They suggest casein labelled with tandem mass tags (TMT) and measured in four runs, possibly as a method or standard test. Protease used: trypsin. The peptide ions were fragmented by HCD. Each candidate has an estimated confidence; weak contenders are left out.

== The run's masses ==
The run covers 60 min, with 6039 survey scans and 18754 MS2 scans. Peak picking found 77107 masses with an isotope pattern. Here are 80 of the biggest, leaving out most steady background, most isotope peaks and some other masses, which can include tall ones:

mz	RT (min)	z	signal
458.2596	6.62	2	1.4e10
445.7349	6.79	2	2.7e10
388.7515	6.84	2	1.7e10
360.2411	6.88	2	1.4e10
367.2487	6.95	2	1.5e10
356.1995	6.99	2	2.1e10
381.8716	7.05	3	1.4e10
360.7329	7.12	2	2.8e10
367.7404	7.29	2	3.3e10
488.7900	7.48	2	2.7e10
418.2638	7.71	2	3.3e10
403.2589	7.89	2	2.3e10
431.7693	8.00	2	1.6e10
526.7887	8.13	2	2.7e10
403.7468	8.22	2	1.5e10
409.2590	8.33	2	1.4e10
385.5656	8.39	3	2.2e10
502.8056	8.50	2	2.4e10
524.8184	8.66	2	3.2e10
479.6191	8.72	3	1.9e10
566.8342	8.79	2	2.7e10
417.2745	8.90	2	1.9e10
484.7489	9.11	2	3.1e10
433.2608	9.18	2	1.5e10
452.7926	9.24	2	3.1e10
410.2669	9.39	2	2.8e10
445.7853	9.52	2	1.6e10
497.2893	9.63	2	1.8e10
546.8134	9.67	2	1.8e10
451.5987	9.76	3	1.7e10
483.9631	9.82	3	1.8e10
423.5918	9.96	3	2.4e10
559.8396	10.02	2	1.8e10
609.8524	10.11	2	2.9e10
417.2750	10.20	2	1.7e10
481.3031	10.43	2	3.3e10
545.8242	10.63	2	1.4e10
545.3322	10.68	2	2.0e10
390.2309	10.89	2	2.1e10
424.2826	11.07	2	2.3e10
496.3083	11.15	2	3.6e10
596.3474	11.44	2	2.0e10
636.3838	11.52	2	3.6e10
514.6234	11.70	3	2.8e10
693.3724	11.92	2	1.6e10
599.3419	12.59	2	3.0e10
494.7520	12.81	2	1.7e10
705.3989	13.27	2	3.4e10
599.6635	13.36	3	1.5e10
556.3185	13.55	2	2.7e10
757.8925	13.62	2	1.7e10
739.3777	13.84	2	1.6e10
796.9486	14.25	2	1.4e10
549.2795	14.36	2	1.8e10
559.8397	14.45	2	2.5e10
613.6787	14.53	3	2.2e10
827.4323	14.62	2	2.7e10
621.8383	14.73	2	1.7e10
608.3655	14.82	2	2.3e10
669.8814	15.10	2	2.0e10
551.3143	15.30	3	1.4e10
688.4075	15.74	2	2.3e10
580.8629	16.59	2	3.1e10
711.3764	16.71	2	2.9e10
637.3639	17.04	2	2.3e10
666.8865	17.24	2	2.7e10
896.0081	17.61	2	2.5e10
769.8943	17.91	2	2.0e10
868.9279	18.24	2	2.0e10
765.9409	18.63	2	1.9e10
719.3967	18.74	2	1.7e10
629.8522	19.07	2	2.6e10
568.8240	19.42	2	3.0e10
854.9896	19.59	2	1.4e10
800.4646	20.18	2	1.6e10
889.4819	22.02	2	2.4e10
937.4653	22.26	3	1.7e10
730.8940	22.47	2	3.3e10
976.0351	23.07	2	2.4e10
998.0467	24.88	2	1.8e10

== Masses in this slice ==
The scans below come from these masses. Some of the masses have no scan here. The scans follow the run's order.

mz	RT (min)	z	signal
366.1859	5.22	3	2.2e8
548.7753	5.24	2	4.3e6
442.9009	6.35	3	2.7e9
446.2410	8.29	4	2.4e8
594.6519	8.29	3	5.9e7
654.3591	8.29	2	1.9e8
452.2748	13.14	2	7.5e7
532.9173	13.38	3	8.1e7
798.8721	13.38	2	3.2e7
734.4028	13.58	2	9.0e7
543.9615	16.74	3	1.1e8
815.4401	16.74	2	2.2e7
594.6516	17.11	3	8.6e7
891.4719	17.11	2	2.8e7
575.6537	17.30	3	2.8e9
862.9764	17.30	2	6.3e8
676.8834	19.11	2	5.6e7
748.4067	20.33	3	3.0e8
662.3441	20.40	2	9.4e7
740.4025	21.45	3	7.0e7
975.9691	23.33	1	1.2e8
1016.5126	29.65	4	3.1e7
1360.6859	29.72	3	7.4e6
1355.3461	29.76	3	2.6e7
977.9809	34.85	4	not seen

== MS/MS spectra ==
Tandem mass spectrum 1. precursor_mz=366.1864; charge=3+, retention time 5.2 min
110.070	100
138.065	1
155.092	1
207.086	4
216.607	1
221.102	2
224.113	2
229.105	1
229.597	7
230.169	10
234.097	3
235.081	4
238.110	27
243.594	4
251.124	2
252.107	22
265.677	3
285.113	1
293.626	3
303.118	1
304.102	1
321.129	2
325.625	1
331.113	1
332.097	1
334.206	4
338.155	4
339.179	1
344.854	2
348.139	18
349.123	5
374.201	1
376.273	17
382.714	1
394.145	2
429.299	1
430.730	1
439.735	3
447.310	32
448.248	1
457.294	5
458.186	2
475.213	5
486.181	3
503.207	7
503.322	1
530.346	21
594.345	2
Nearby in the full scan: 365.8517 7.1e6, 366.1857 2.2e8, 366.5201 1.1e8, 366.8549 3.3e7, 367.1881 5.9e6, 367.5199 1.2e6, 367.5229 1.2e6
Peak identities: H immonium at 110.070, a(2) at 224.113, intact tag at 230.169, b(2)-H2O at 234.097, b(2)-NH3 at 235.081, b(4)-NH3^2 at 243.594, b(2) at 252.107, b(5)^2 at 325.625, a(3) at 338.155, p-CH4SO^3 at 344.854, b(3)-H2O at 348.139, b(3)-NH3 at 349.123, y(1) at 376.273, y(2)-H2O at 429.299, y(2) at 447.310, a(4) at 475.213, b(4)-NH3 at 486.181, b(4) at 503.207, y(3)-CH4SO at 530.346, y(3) at 594.345
ID: HNNHM[+15.9949]AK[+229.1629]
Conf.: almost certain, 98%

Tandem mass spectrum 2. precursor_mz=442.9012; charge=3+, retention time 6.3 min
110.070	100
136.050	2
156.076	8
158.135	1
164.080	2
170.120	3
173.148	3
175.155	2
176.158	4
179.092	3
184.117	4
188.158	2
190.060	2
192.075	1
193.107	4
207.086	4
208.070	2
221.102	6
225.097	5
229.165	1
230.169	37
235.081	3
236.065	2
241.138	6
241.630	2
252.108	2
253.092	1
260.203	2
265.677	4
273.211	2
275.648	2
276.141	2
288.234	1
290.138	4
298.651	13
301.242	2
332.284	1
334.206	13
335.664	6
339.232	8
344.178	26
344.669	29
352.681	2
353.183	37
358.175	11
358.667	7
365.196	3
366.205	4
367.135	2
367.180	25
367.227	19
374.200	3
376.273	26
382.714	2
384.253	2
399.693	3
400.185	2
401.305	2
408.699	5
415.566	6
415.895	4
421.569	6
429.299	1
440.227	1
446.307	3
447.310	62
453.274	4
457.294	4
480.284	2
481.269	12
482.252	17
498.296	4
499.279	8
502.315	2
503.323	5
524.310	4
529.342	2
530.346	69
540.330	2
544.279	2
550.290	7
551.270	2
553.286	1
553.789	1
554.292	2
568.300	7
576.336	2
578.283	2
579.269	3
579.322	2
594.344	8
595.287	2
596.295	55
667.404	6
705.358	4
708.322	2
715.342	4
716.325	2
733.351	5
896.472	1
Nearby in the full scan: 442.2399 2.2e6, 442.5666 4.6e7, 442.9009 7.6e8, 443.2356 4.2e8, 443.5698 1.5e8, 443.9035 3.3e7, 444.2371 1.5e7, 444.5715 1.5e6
Relative to scan 1, this peptide measures about 230.14 Da heavier. Recurring here: that scan's y(1), y(2) and y(3). Shifted by that mass: scan 1's b(4) to 733.351.
Peak identities: H immonium at 110.070, b(1)^2 at 184.117, int. N[+0.9840]H-CO at 225.097, intact tag at 230.169, b(2)^2 at 241.138, int. N[+0.9840]H at 253.092, b(3)-NH3^2 at 290.138, b(3)^2 at 298.651, y(4)-CH4SO^2 at 334.206, a(1) at 339.232, b(4)-H2O^2 at 358.175, b(4)-NH3^2 at 358.667, y(4)^2 at 366.205, int. NN[+0.9840]H at 367.135, b(4)^2 at 367.180, b(1) at 367.227, y(1) at 376.273, p-CH4SO^3 at 421.569, y(2)-H2O at 429.299, y(2) at 447.310, a(2) at 453.274, b(2) at 481.269, y(3)-CH4SO at 530.346, a(3) at 568.300, y(3)-H2O at 576.336, b(3)-H2O at 578.283, b(3)-NH3 at 579.269, y(3) at 594.344, b(3) at 596.295, y(4)-CH4SO at 667.404, a(4) at 705.358, b(4)-H2O at 715.342, b(4)-NH3 at 716.325, b(4) at 733.351, y(6)-CH4SO at 896.472
ID: [+229.1629]-HNN[+0.9840]HM[+15.9949]AK[+229.1629]
Conf.: about even, 50%
Lower-ranked matches: [+229.1629]-HN[+0.9840]NHM[+15.9949]AK[+229.1629] (about even, 45%)

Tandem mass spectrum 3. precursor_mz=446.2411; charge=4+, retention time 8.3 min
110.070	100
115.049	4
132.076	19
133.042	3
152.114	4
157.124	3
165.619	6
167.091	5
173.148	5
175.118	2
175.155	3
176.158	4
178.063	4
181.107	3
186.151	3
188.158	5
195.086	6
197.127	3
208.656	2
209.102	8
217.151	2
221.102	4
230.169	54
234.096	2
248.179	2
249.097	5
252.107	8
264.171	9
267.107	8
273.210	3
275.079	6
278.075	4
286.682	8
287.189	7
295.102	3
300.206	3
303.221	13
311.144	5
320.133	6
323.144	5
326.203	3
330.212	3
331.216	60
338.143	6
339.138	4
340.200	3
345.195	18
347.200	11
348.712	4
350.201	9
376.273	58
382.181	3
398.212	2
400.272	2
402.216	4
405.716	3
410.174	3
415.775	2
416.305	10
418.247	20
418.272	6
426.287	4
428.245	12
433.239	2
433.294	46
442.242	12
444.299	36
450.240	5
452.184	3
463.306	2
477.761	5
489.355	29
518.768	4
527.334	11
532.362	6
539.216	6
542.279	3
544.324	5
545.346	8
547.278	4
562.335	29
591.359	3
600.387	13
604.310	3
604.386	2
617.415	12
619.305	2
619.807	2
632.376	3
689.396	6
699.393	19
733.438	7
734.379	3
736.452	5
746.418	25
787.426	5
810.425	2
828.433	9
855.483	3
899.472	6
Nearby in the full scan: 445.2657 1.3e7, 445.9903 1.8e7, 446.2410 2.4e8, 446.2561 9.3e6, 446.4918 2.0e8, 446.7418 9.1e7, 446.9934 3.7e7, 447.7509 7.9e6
Peak identities: H immonium at 110.070, int. GG at 115.049, int. GH-CO at 167.091, int. HA-CO at 181.107, int. GH at 195.086, int. HA at 209.102, y(2)^2 at 217.151, intact tag at 230.169, int. EH-H2O at 249.097, int. GGH at 252.107, int. EH at 267.107, a(1) at 303.221, int. HAE-H2O at 320.133, int. GGHA at 323.144, b(1) at 331.216, int. HAE at 338.143, int. SGGH at 339.138, y(4)^2 at 350.201, y(1) at 376.273, y(5)-H2O^2 at 405.716, a(2) at 416.305, b(2)-H2O at 426.287, b(7)-H2O^2 at 433.239, y(2) at 433.294, b(7)^2 at 442.242, b(2) at 444.299, y(6)^2 at 450.240, b(8)^2 at 477.761, y(7)^2 at 518.768, b(3)-H2O at 527.334, b(9)^2 at 542.279, y(3)-H2O at 544.324, b(3) at 545.346, y(8)^2 at 547.278, y(3) at 562.335, a(4) at 604.386, y(10)^2 at 619.305, y(10)^2+i at 619.807, b(4) at 632.376, b(5) at 689.396, y(4) at 699.393, b(6) at 746.418, y(5)-H2O at 810.425, y(5) at 828.433, y(6) at 899.472
ID: [+229.1629]-TLTSGGHAEHEGK[+229.1629]
Conf.: almost certain, 99%

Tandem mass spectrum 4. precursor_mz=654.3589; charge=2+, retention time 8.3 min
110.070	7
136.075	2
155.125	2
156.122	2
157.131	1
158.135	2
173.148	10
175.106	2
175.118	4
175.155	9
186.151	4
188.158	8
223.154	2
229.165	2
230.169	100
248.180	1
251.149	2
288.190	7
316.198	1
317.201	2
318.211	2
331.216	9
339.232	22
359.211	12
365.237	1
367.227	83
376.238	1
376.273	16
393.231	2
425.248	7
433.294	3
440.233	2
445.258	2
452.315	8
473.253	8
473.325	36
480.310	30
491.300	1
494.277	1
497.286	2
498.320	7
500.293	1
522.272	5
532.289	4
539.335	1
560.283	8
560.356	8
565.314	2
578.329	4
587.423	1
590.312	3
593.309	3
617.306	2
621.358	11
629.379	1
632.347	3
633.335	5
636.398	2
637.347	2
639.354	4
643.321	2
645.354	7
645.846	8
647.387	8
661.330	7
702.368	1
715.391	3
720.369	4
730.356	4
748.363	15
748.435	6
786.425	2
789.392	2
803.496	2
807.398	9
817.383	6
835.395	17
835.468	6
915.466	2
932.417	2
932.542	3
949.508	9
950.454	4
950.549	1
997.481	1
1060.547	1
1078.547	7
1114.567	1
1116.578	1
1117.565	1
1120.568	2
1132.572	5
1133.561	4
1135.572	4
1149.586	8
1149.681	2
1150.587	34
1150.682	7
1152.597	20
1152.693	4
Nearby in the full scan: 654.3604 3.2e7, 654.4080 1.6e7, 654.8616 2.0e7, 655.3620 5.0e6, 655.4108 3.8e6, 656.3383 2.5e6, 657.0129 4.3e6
Peak identities: intact tag at 230.169, a(1) at 331.216, b(1) at 359.211, y(1) at 376.273, a(2) at 445.258, b(2) at 473.253, y(2) at 473.325, a(3) at 532.289, b(3) at 560.283, y(3) at 560.356, y(4)-H2O at 629.379, a(4) at 633.335, b(4)-H2O at 643.321, p-H2O^2 at 645.354, p-NH3^2 at 645.846, y(4) at 647.387, b(4) at 661.330, a(5) at 720.369, b(5)-H2O at 730.356, b(5) at 748.363, y(5) at 748.435, a(6) at 807.398, b(6)-H2O at 817.383, b(6) at 835.395, y(6) at 835.468, y(7) at 949.508
ID: [+229.1629]-ENSTSSPK[+229.1629]
Conf.: almost certain, 99%

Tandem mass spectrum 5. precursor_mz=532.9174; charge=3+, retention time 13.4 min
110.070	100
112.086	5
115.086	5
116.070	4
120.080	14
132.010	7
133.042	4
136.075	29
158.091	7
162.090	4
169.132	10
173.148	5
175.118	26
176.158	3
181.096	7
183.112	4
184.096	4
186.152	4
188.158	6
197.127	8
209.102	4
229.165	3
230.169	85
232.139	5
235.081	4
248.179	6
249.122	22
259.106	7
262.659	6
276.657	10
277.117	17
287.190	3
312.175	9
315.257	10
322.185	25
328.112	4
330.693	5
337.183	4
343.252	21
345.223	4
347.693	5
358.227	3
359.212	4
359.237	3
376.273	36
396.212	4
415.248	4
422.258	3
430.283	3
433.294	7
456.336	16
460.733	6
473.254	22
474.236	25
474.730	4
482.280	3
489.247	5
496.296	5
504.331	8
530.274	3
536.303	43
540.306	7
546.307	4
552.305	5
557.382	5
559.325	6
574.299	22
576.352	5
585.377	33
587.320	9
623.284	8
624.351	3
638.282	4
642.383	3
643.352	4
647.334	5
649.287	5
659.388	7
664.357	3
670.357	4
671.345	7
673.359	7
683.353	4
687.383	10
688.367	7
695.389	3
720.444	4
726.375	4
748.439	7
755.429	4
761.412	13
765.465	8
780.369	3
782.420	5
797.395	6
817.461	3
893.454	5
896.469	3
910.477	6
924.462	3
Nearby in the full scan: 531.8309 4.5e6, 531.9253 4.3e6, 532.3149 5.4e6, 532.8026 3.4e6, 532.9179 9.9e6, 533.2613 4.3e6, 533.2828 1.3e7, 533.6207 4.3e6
Peak identities: R-NH3 immonium at 112.086, F immonium at 120.080, y(1)-NH3 at 158.091, y(1) at 175.118, intact tag at 230.169, y(2) at 322.185, b(6)^2 at 474.730, b(3)-NH3 at 540.306, b(9)^2 at 638.282, y(5) at 649.287, b(4)-H2O at 670.357, b(4)-NH3 at 671.345, b(4) at 688.367
ID: [+229.1629]-RNGMMEPDDFR
Conf.: highly likely, 90%

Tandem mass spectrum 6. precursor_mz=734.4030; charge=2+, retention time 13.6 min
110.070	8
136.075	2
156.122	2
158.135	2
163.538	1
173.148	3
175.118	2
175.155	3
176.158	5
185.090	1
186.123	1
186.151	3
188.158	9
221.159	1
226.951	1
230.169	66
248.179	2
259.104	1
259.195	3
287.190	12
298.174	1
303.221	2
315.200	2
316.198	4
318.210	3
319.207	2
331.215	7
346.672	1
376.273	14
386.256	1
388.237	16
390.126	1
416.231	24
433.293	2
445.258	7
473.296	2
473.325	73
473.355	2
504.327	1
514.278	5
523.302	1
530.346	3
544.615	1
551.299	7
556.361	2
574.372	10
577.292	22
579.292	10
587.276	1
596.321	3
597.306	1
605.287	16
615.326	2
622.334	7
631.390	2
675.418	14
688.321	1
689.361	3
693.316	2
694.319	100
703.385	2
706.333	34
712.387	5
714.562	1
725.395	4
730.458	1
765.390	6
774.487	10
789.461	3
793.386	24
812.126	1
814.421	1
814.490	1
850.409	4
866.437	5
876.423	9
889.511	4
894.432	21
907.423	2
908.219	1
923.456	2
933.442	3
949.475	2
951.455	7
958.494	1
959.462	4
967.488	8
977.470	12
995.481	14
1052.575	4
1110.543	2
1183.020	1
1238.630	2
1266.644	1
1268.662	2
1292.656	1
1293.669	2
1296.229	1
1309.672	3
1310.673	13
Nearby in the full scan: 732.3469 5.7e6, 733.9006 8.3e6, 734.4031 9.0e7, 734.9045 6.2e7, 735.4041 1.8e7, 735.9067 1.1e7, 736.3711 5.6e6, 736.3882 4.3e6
Peak identities: Y immonium at 136.075, intact tag at 230.169, a(1) at 259.195, b(1) at 287.190, y(1) at 376.273, a(2) at 388.237, b(2) at 416.231, y(6)^2 at 445.258, y(2) at 473.325, a(3) at 551.299, y(3)-H2O at 556.361, y(3) at 574.372, b(3) at 579.292, y(4) at 675.418, b(4) at 694.319, p-H2O^2 at 725.395, a(5) at 765.390, y(5) at 774.487, b(5) at 793.386, a(6) at 866.437, b(6)-H2O at 876.423, y(6) at 889.511, b(6) at 894.432, a(7) at 967.488, b(7)-H2O at 977.470, b(7) at 995.481, y(7) at 1052.575
ID: [+229.1629]-GEYDVTTPK[+229.1629]
Conf.: almost certain, 99%

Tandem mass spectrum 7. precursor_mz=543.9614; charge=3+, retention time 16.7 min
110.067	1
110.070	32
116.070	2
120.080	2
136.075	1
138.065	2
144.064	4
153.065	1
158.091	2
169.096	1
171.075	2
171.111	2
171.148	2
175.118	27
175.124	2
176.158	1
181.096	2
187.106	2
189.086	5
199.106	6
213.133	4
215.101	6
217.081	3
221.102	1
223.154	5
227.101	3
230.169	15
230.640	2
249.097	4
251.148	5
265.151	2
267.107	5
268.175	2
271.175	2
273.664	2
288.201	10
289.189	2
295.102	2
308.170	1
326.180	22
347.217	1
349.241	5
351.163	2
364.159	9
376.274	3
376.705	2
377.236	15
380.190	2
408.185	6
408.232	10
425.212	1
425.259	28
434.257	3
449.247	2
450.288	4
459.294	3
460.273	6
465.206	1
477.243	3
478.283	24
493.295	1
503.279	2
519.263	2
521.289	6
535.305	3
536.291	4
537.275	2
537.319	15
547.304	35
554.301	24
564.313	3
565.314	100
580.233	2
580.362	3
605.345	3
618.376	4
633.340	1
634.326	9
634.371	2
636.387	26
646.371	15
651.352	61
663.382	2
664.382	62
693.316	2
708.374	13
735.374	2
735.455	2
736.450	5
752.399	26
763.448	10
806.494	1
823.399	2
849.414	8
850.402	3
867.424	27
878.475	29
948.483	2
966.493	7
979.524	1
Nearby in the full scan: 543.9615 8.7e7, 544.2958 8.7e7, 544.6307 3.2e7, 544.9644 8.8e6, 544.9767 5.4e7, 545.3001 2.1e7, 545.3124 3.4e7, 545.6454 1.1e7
Peak identities: H immonium at 110.070, F immonium at 120.080, y(1)-NH3 at 158.091, int. SV-H2O at 169.096, int. TS-H2O at 171.075, int. TP-CO at 171.111, y(1) at 175.118, int. TP-H2O at 181.096, int. SV at 187.106, int. TS at 189.086, int. TP at 199.106, y(3)^2 at 213.133, int. VD at 215.101, int. DT at 217.081, int. HL-CO at 223.154, int. PE at 227.101, intact tag at 230.169, int. EH-H2O at 249.097, int. HL at 251.148, int. EH at 267.107, y(2)-NH3 at 271.175, y(2) at 288.201, y(5)^2 at 326.180, a(1) at 349.241, int. PEH at 364.159, y(6)^2 at 376.705, b(1) at 377.236, int. EHL at 380.190, y(3)-NH3 at 408.232, y(7)-H2O^2 at 425.212, y(3) at 425.259, a(2) at 450.288, b(2)-H2O at 460.273, int. TPEH at 465.206, int. PEHL at 477.243, b(2) at 478.283, y(4)-H2O at 536.291, y(4)-NH3 at 537.275, a(3) at 537.319, b(3)-H2O at 547.304, y(4) at 554.301, b(3) at 565.314, y(5)-H2O at 633.340, y(5)-NH3 at 634.326, a(4) at 636.387, b(4)-H2O at 646.371, y(5) at 651.352, b(4) at 664.382, y(6)-NH3 at 735.374, a(5) at 735.455, y(6) at 752.399, b(5) at 763.448, y(7)-H2O at 849.414, y(7)-NH3 at 850.402, y(7) at 867.424, b(6) at 878.475, y(8)-H2O at 948.483, y(8) at 966.493, b(7) at 979.524
ID: [+229.1629]-FTSVVDTPEHLR
Conf.: almost certain, 99%

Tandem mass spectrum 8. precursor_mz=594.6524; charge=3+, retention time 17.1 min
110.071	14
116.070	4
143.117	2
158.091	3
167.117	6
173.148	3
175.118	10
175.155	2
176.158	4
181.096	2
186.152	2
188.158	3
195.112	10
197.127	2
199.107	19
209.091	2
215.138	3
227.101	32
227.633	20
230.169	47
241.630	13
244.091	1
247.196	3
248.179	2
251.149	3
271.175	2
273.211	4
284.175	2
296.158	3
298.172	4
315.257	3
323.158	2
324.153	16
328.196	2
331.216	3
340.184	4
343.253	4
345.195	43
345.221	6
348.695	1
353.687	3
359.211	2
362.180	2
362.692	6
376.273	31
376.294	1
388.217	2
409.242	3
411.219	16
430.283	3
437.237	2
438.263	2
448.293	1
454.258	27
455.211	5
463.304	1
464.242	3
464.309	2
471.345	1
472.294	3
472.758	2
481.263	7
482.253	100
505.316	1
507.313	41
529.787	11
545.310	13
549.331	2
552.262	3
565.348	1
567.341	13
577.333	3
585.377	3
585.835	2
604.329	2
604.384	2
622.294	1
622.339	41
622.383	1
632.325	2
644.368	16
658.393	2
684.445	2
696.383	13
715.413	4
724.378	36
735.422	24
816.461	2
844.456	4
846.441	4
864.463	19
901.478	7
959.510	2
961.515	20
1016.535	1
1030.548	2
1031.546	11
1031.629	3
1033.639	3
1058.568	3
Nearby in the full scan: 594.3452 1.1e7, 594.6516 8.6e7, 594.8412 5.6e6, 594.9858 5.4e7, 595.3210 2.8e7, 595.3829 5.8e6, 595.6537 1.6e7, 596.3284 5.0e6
Peak identities: H immonium at 110.071, int. PP-CO at 167.117, int. PP at 195.112, int. EP-CO at 199.107, int. EP-H2O at 209.091, int. EP at 227.101, intact tag at 230.169, b(2)^2 at 241.630, int. HL at 251.149, b(3)^2 at 298.172, int. EPP at 324.153, int. LEP at 340.184, b(1) at 345.195, b(4)-H2O^2 at 353.687, y(4)-H2O^2 at 359.211, b(4)^2 at 362.692, y(1) at 376.273, b(5)^2 at 411.219, int. LEPP at 437.237, a(2) at 454.258, int. PEID at 455.211, b(2)-H2O at 464.242, y(6)^2 at 481.263, b(2) at 482.253, y(2) at 507.313, y(7)^2 at 529.787, int. PPEID at 552.262, a(3) at 567.341, y(3)-H2O at 604.329, y(3) at 622.339, a(4) at 696.383, b(4) at 724.378, y(4) at 735.422, y(5) at 864.463, y(6) at 961.515, y(7) at 1058.568
ID: [+229.1629]-DHLEPPEIDMK[+229.1629]
Conf.: almost certain, 99%

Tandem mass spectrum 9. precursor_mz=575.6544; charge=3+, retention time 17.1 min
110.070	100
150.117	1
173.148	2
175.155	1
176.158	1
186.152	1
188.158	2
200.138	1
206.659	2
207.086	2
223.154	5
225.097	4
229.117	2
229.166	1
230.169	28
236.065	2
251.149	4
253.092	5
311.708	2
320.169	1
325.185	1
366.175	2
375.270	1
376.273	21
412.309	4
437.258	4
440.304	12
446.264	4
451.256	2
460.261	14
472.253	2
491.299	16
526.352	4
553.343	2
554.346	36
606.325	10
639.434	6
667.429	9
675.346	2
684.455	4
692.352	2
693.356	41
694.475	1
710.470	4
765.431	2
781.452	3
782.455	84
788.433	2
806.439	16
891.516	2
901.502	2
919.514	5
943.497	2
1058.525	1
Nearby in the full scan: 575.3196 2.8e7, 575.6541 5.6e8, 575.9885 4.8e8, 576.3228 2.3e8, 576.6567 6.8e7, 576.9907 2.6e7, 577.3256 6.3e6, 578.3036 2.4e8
Peak identities: H immonium at 110.070, int. HL-CO at 223.154, int. DH-CO at 225.097, int. ID at 229.117, intact tag at 230.169, int. HL at 251.149, int. DH at 253.092, int. IDH at 366.175, y(1) at 376.273, a(2) at 412.309, b(2) at 440.304, b(6)-H2O^2 at 451.256, b(6)^2 at 460.261, y(6)^2 at 472.253, y(2) at 491.299, a(3) at 526.352, b(3) at 554.346, y(3) at 606.325, a(4) at 639.434, b(4) at 667.429, b(10)^2 at 675.346, y(4) at 693.356, b(5)-NH3 at 765.431, b(5) at 782.455, y(5)-H2O at 788.433, y(5) at 806.439, a(6) at 891.516, b(6)-H2O at 901.502, b(6) at 919.514, y(6) at 943.497, y(7) at 1058.525
ID: [+229.1629]-PLNIDHLSDDK[+229.1629]
Conf.: almost certain, 99%

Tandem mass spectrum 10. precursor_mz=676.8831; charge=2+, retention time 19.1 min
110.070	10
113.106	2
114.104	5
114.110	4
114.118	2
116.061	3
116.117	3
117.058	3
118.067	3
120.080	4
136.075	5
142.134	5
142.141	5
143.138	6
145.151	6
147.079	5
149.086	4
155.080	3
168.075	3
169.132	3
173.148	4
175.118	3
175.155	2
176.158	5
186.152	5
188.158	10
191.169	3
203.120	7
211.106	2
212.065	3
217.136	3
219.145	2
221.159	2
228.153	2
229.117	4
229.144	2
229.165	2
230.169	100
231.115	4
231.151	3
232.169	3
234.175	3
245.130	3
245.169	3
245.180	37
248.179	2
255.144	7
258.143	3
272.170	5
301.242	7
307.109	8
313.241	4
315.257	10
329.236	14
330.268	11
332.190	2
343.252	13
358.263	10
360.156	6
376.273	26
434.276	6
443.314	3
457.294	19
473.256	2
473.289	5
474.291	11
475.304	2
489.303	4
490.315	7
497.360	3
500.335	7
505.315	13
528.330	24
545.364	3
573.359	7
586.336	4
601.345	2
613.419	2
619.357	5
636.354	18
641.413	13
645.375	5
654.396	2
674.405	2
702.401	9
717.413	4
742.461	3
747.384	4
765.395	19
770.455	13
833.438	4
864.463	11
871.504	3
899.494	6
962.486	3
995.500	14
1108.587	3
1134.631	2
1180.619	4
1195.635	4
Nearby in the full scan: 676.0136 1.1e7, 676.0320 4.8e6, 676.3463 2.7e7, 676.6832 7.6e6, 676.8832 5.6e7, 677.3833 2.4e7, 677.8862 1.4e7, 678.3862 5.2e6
Peak identities: no ion series assigned
ID: no confident match

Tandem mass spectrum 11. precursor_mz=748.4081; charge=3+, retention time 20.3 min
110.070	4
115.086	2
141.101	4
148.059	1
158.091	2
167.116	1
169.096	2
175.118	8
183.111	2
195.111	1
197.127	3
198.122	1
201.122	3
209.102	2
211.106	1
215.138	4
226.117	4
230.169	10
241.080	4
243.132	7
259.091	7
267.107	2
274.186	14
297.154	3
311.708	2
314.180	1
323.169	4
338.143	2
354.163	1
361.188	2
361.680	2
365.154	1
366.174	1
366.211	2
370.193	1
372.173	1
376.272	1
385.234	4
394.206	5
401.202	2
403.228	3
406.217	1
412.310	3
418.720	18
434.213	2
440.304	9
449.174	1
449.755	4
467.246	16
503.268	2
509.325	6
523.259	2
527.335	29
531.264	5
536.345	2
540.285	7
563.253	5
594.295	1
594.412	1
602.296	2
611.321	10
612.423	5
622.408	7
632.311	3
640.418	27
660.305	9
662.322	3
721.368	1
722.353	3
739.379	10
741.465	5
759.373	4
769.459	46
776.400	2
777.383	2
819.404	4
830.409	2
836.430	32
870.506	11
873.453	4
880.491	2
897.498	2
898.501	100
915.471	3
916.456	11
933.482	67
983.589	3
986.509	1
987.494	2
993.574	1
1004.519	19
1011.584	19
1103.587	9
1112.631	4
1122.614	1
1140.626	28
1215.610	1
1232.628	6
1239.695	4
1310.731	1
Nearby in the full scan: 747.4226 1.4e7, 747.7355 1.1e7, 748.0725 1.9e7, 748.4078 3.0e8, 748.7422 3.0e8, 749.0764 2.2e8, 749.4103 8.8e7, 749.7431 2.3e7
Peak identities: H immonium at 110.070, int. AP-CO at 141.101, y(1)-NH3 at 158.091, int. PP-CO at 167.116, int. AP at 169.096, y(1) at 175.118, int. LS-H2O at 183.111, int. PP at 195.111, int. PQ-CO at 198.122, int. LS at 201.122, int. AH at 209.102, int. IE-CO at 215.138, int. PQ at 226.117, intact tag at 230.169, int. EE-H2O at 241.080, int. IE at 243.132, int. EE at 259.091, int. HE at 267.107, y(2) at 274.186, int. PQA at 297.154, int. PPQ at 323.169, int. AHE at 338.143, int. IEE-H2O at 354.163, y(6)-H2O^2 at 361.188, y(6)-NH3^2 at 361.680, int. HEV at 366.174, y(6)^2 at 370.193, int. IEE at 372.173, int. APPQ at 394.206, y(3) at 403.228, a(2) at 412.310, y(7)^2 at 418.720, int. PQAH at 434.213, b(2) at 440.304, y(8)^2 at 467.246, b(3)-H2O at 509.325, y(4)-NH3 at 523.259, b(3) at 527.335, int. PPQAH at 531.264, y(4) at 540.285, int. PQAHE at 563.253, y(5)-NH3 at 594.295, y(5) at 611.321, a(4) at 612.423, b(4)-H2O at 622.408, b(4) at 640.418, int. PPQAHE at 660.305, int. PQAHEV at 662.322, y(6)-H2O at 721.368, y(6)-NH3 at 722.353, y(6) at 739.379, a(5) at 741.465, b(5) at 769.459, y(7)-NH3 at 819.404, y(7) at 836.430, a(6) at 870.506, b(6)-H2O at 880.491, b(6) at 898.501, y(8)-H2O at 915.471, y(8)-NH3 at 916.456, y(8) at 933.482, a(7) at 983.589, y(9)-H2O at 986.509, y(9)-NH3 at 987.494, b(7)-H2O at 993.574, y(9) at 1004.519, b(7) at 1011.584, y(10) at 1103.587, a(8) at 1112.631, b(8)-H2O at 1122.614, b(8) at 1140.626, y(11)-NH3 at 1215.610, y(11) at 1232.628, b(9) at 1239.695, b(10) at 1310.731
ID: [+229.1629]-PLSIEEIEVAPPQAHEVR
Conf.: almost certain, 99%

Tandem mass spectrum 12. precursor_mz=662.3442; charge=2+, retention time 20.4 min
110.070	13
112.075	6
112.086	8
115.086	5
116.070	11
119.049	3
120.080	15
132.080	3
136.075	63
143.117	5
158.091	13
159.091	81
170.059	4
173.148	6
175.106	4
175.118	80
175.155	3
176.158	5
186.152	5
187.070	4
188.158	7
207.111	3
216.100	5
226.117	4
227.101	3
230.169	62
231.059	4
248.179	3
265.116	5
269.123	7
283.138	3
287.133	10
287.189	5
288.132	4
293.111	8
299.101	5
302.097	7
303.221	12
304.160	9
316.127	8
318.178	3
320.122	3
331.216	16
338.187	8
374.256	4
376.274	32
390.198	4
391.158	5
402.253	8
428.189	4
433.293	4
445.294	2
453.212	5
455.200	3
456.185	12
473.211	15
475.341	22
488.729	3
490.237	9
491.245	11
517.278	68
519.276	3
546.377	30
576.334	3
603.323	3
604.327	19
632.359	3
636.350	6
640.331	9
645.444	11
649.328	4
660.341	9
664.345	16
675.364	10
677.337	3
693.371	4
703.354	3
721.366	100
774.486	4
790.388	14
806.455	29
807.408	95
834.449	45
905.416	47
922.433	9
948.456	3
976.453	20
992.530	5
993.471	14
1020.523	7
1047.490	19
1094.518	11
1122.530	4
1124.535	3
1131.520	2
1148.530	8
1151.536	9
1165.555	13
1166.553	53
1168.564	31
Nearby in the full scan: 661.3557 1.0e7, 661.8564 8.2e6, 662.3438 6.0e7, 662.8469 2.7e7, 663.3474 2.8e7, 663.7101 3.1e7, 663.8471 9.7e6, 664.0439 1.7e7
Peak identities: R-NH3 immonium at 112.086, F immonium at 120.080, y(1)-NH3 at 158.091, W immonium at 159.091, y(1) at 175.118, int. AD at 187.070, intact tag at 230.169, y(2)-NH3 at 287.133, int. WE-CO at 288.132, a(1) at 303.221, y(2) at 304.160, int. WE at 316.127, int. FGI at 318.178, int. DFG at 320.122, b(1) at 331.216, a(2) at 374.256, int. ADFG at 391.158, b(2) at 402.253, y(7)-NH3^2 at 453.212, y(3)-NH3 at 473.211, y(8)-NH3^2 at 488.729, y(3) at 490.237, b(3) at 517.278, y(4) at 603.323, a(4) at 636.350, y(5) at 660.341, b(4) at 664.345, a(5) at 693.371, b(5)-H2O at 703.354, b(5) at 721.366, y(6)-NH3 at 790.388, a(6) at 806.455, y(6) at 807.408, b(6) at 834.449, y(7)-NH3 at 905.416, y(7) at 922.433, y(8)-NH3 at 976.453, a(7) at 992.530, y(8) at 993.471, b(7) at 1020.523
ID: [+229.1629]-TADFGIWER
Conf.: almost certain, 99%

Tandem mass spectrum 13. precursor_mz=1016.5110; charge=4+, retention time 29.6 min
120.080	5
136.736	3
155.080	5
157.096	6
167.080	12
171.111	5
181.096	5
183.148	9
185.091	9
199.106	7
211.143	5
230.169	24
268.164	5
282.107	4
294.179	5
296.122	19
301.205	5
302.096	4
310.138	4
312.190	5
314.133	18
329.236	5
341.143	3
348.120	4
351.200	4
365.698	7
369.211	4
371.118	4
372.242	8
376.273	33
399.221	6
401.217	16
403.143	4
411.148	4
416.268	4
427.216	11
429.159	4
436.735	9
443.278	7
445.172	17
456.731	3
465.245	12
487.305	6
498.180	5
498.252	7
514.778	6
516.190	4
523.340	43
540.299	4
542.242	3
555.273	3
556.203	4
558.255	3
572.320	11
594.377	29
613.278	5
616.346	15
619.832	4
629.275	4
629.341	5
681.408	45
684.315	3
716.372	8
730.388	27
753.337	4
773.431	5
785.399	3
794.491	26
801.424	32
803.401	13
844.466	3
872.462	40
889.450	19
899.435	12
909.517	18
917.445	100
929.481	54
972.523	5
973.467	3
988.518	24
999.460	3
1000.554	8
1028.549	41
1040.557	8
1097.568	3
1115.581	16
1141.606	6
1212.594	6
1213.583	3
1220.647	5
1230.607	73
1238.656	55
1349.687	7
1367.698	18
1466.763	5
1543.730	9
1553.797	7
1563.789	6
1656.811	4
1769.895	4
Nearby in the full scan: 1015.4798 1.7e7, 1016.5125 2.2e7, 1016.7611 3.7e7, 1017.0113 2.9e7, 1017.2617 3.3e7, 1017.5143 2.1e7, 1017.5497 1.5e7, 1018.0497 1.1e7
Peak identities: F immonium at 120.080, int. GP at 155.080, int. GV at 157.096, int. PS-H2O at 167.080, int. LG at 171.111, int. PT-H2O at 181.096, int. PL-CO at 183.148, int. PS at 185.091, int. PT at 199.106, int. PL at 211.143, intact tag at 230.169, int. LGP at 268.164, int. PLT-H2O at 294.179, int. PSE-H2O at 296.122, int. ADD at 302.096, int. PLT at 312.190, int. PSE at 314.133, b(1) at 329.236, int. TMD at 348.120, int. GPLT at 369.211, y(1) at 376.273, int. TADD at 403.143, b(2) at 416.268, int. PSEI at 427.216, int. DPSE at 429.159, int. PTMD at 445.172, b(3) at 487.305, int. PLTAD at 498.252, y(2) at 523.340, int. PSEIL at 540.299, int. PTMDL at 558.255, y(3) at 594.377, int. PLTADD at 613.278, b(4) at 616.346, y(9)^2 at 619.832, y(4) at 681.408, b(5) at 730.388, a(6) at 773.431, y(5) at 794.491, b(6) at 801.424, a(7) at 844.466, b(7) at 872.462, y(6) at 909.517, b(8) at 929.481, a(9) at 1000.554, b(9) at 1028.549, y(7) at 1040.557, b(10)-H2O at 1097.568, b(10) at 1115.581, y(8) at 1141.606, b(11)-H2O at 1212.594, b(11)-NH3 at 1213.583, y(9)-H2O at 1220.647, b(11) at 1230.607, y(9) at 1238.656, y(10)-H2O at 1349.687, y(10) at 1367.698, y(11) at 1466.763, b(14) at 1543.730, y(12) at 1553.797, b(15) at 1656.811, b(16) at 1769.895
ID: [+229.1629]-VSAENAAGVSDPSEILGPLTADDASVEPTMDLSAFK[+229.1629]
Conf.: almost certain, 99%

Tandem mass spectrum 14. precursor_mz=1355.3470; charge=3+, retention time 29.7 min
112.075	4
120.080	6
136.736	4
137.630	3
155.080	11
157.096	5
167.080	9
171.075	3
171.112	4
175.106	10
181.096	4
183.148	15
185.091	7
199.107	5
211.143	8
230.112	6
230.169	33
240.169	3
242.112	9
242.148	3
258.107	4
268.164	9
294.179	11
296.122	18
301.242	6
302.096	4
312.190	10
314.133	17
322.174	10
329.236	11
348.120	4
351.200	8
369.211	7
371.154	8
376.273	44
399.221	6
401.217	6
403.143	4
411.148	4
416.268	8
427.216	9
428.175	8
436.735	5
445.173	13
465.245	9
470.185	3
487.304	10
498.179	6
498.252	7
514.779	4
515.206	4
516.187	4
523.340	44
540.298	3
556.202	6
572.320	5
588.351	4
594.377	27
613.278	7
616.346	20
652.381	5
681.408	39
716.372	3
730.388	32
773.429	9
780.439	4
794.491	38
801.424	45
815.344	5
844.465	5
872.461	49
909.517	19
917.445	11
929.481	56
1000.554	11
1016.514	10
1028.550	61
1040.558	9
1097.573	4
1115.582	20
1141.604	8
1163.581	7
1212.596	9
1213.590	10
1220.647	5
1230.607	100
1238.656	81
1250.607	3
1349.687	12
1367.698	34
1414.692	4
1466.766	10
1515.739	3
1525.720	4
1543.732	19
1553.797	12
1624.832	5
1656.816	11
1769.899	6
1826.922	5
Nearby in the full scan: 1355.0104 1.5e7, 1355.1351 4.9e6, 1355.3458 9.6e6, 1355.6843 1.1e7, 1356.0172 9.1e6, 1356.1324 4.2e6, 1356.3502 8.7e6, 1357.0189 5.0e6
Peak identities: F immonium at 120.080, int. GP at 155.080, int. GV at 157.096, int. PS-H2O at 167.080, int. LG at 171.112, int. PT-H2O at 181.096, int. PL-CO at 183.148, int. PS at 185.091, int. PT at 199.107, int. PL at 211.143, intact tag at 230.169, int. LGP at 268.164, int. PLT-H2O at 294.179, int. PSE-H2O at 296.122, a(1) at 301.242, int. ADD at 302.096, int. PLT at 312.190, int. PSE at 314.133, b(1) at 329.236, int. TMD at 348.120, int. GPLT at 369.211, y(1) at 376.273, int. TADD at 403.143, b(2) at 416.268, int. PSEI at 427.216, int. PTMD at 445.173, b(3) at 487.304, int. PLTAD at 498.252, y(2) at 523.340, int. PSEIL at 540.298, a(4) at 588.351, y(3) at 594.377, int. PLTADD at 613.278, b(4) at 616.346, y(4) at 681.408, b(5) at 730.388, a(6) at 773.429, y(5) at 794.491, b(6) at 801.424, a(7) at 844.465, b(7) at 872.461, y(6) at 909.517, b(8) at 929.481, a(9) at 1000.554, b(9) at 1028.550, y(7) at 1040.558, b(10)-H2O at 1097.573, b(10) at 1115.582, y(8) at 1141.604, b(11)-H2O at 1212.596, b(11)-NH3 at 1213.590, y(9)-H2O at 1220.647, b(11) at 1230.607, y(9) at 1238.656, y(10)-H2O at 1349.687, y(10) at 1367.698, b(13) at 1414.692, y(11) at 1466.766, a(14) at 1515.739, b(14)-H2O at 1525.720, b(14) at 1543.732, y(12) at 1553.797, y(13) at 1624.832, b(15) at 1656.816, b(16) at 1769.899, b(17) at 1826.922
ID: [+229.1629]-VSAENAAGVSDPSEILGPLTADDASVEPTMDLSAFK[+229.1629] picked at isotope +1
Conf.: almost certain, 99%

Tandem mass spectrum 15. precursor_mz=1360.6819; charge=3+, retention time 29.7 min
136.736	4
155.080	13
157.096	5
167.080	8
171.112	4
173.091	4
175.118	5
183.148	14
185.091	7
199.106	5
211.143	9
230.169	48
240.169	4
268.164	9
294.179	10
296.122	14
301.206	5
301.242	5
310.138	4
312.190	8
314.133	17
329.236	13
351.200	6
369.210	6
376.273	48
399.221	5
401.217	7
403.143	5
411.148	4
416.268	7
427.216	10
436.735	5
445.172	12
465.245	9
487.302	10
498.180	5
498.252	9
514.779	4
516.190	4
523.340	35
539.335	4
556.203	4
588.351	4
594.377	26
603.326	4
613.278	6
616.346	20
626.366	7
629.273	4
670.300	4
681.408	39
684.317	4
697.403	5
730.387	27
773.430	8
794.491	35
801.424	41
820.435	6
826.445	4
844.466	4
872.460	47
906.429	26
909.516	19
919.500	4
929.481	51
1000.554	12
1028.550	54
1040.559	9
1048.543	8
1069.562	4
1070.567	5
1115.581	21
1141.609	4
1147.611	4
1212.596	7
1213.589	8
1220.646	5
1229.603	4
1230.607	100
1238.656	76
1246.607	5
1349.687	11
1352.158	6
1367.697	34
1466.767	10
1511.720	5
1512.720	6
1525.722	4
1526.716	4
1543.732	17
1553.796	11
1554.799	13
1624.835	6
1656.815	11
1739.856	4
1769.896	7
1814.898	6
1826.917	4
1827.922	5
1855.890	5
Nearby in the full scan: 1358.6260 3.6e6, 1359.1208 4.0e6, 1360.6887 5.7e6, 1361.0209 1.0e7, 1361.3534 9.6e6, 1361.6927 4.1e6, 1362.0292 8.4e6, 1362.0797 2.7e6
Peak identities: int. TA-H2O at 155.080, int. GV at 157.096, int. PS-H2O at 167.080, int. LG at 171.112, int. TA at 173.091, int. PS at 185.091, int. PT at 199.106, intact tag at 230.169, int. PSE-H2O at 296.122, a(1) at 301.242, int. PSE at 314.133, b(1) at 329.236, y(1) at 376.273, int. P[+15.9949]LTA at 399.221, int. TADD at 403.143, b(2) at 416.268, int. PSEI at 427.216, int. PTMD at 445.172, b(3) at 487.302, y(2) at 523.340, a(4) at 588.351, y(3) at 594.377, b(4) at 616.346, int. P[+15.9949]LTADD at 629.273, y(4) at 681.408, b(5) at 730.387, a(6) at 773.430, y(5) at 794.491, b(6) at 801.424, a(7) at 844.466, b(7) at 872.460, y(6) at 909.516, b(8) at 929.481, a(9) at 1000.554, b(9) at 1028.550, y(7) at 1040.559, b(10) at 1115.581, y(8) at 1141.609, b(11)-H2O at 1212.596, b(11)-NH3 at 1213.589, y(9)-H2O at 1220.646, b(11) at 1230.607, y(9) at 1238.656, y(10)-H2O at 1349.687, y(10) at 1367.697, y(11) at 1466.767, b(14)-H2O at 1525.722, b(14)-NH3 at 1526.716, b(14) at 1543.732, y(12) at 1553.796, y(12)+i at 1554.799, y(13) at 1624.835, b(15) at 1656.815, y(14) at 1739.856, b(16) at 1769.896, b(17) at 1826.917, b(17)+i at 1827.922
ID: [+229.1629]-VSAENAAGVSDPSEILGP[+15.9949]LTADDASVEPTMDLSAFK[+229.1629] picked at isotope +1
Conf.: almost certain, 99%

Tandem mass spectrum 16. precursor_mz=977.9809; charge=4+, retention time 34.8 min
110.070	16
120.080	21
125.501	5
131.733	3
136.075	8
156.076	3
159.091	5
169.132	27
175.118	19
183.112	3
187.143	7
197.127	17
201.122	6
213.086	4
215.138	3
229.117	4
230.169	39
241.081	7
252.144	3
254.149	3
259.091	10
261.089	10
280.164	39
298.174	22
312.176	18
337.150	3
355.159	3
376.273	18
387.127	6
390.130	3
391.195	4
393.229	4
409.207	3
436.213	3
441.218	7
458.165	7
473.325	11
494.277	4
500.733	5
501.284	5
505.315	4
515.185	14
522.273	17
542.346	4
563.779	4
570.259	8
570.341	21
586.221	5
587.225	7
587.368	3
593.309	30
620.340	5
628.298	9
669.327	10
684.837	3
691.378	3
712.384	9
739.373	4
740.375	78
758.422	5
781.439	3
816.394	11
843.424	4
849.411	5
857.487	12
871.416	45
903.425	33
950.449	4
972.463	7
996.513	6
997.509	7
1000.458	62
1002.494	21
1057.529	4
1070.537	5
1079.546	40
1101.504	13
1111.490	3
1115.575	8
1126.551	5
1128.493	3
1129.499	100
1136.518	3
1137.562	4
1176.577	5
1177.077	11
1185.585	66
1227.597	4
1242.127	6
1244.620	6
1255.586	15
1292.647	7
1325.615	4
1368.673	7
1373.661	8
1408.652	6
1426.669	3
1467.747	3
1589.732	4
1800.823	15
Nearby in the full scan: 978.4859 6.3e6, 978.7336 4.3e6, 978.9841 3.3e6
Peak identities: H immonium at 110.070, F immonium at 120.080, Y immonium at 136.075, int. PV-CO at 169.132, y(1) at 175.118, int. VT-H2O at 183.112, int. TI-CO at 187.143, int. PV at 197.127, int. VT at 201.122, int. PD at 213.086, int. TI at 215.138, int. VE at 229.117, intact tag at 230.169, int. EE-H2O at 241.081, int. EE at 259.091, int. ME at 261.089, int. PVT-H2O at 280.164, int. PVT at 298.174, y(2) at 312.176, int. MEE at 390.130, b(1) at 393.229, y(3) at 441.218, a(2) at 494.277, b(2) at 522.273, y(4) at 570.259, int. PDK[+229.1629] at 570.341, b(3) at 593.309, y(5) at 669.327, a(4) at 712.384, b(4) at 740.375, int. PDK[+229.1629]PN at 781.439, y(6) at 816.394, a(5) at 843.424, b(5) at 871.416, y(7) at 903.425, a(6) at 972.463, b(6) at 1000.458, y(8) at 1002.494, y(16)-H2O^2 at 1070.537, y(16)^2 at 1079.546, a(7) at 1101.504, b(7)-H2O at 1111.490, y(9) at 1115.575, b(7) at 1129.499, y(18)-H2O^2 at 1176.577, y(18)-NH3^2 at 1177.077, y(18)^2 at 1185.585, y(10)-NH3 at 1227.597, y(19)^2 at 1242.127, y(10) at 1244.620, y(20)^2 at 1292.647, b(9) at 1325.615, y(11) at 1373.661, b(10)-H2O at 1408.652, b(10) at 1426.669, y(13) at 1589.732, y(15) at 1800.823
ID: [+229.1629]-YEAFMEEPVTIPDK[+229.1629]PNSEEEIVSFVEEHR
Conf.: almost certain, 99%

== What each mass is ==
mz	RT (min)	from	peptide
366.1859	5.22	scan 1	HNNHM[+15.9949]AK[+229.1629]
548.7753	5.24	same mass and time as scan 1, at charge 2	HNNHM[+15.9949]AK[+229.1629]
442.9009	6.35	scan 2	[+229.1629]-HNN[+0.9840]HM[+15.9949]AK[+229.1629] (site uncertain)
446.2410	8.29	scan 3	[+229.1629]-TLTSGGHAEHEGK[+229.1629]
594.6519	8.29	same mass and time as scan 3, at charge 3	[+229.1629]-TLTSGGHAEHEGK[+229.1629]
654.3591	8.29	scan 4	[+229.1629]-ENSTSSPK[+229.1629]
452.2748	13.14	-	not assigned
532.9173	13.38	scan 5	[+229.1629]-RNGMMEPDDFR
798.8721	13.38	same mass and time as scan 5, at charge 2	[+229.1629]-RNGMMEPDDFR
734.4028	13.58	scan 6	[+229.1629]-GEYDVTTPK[+229.1629]
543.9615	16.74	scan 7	[+229.1629]-FTSVVDTPEHLR
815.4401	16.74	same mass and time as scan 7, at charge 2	[+229.1629]-FTSVVDTPEHLR
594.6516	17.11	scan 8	[+229.1629]-DHLEPPEIDMK[+229.1629]
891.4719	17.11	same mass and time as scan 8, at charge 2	[+229.1629]-DHLEPPEIDMK[+229.1629]
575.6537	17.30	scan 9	[+229.1629]-PLNIDHLSDDK[+229.1629]
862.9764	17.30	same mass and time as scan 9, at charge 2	[+229.1629]-PLNIDHLSDDK[+229.1629]
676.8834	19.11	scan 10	not assigned
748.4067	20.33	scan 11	[+229.1629]-PLSIEEIEVAPPQAHEVR
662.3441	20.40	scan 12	[+229.1629]-TADFGIWER
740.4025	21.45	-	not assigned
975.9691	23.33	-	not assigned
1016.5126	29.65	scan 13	[+229.1629]-VSAENAAGVSDPSEILGPLTADDASVEPTMDLSAFK[+229.1629]
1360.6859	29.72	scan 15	[+229.1629]-VSAENAAGVSDPSEILGP[+15.9949]LTADDASVEPTMDLSAFK[+229.1629] picked at isotope +1
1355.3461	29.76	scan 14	[+229.1629]-VSAENAAGVSDPSEILGPLTADDASVEPTMDLSAFK[+229.1629] picked at isotope +1
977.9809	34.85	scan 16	[+229.1629]-YEAFMEEPVTIPDK[+229.1629]PNSEEEIVSFVEEHR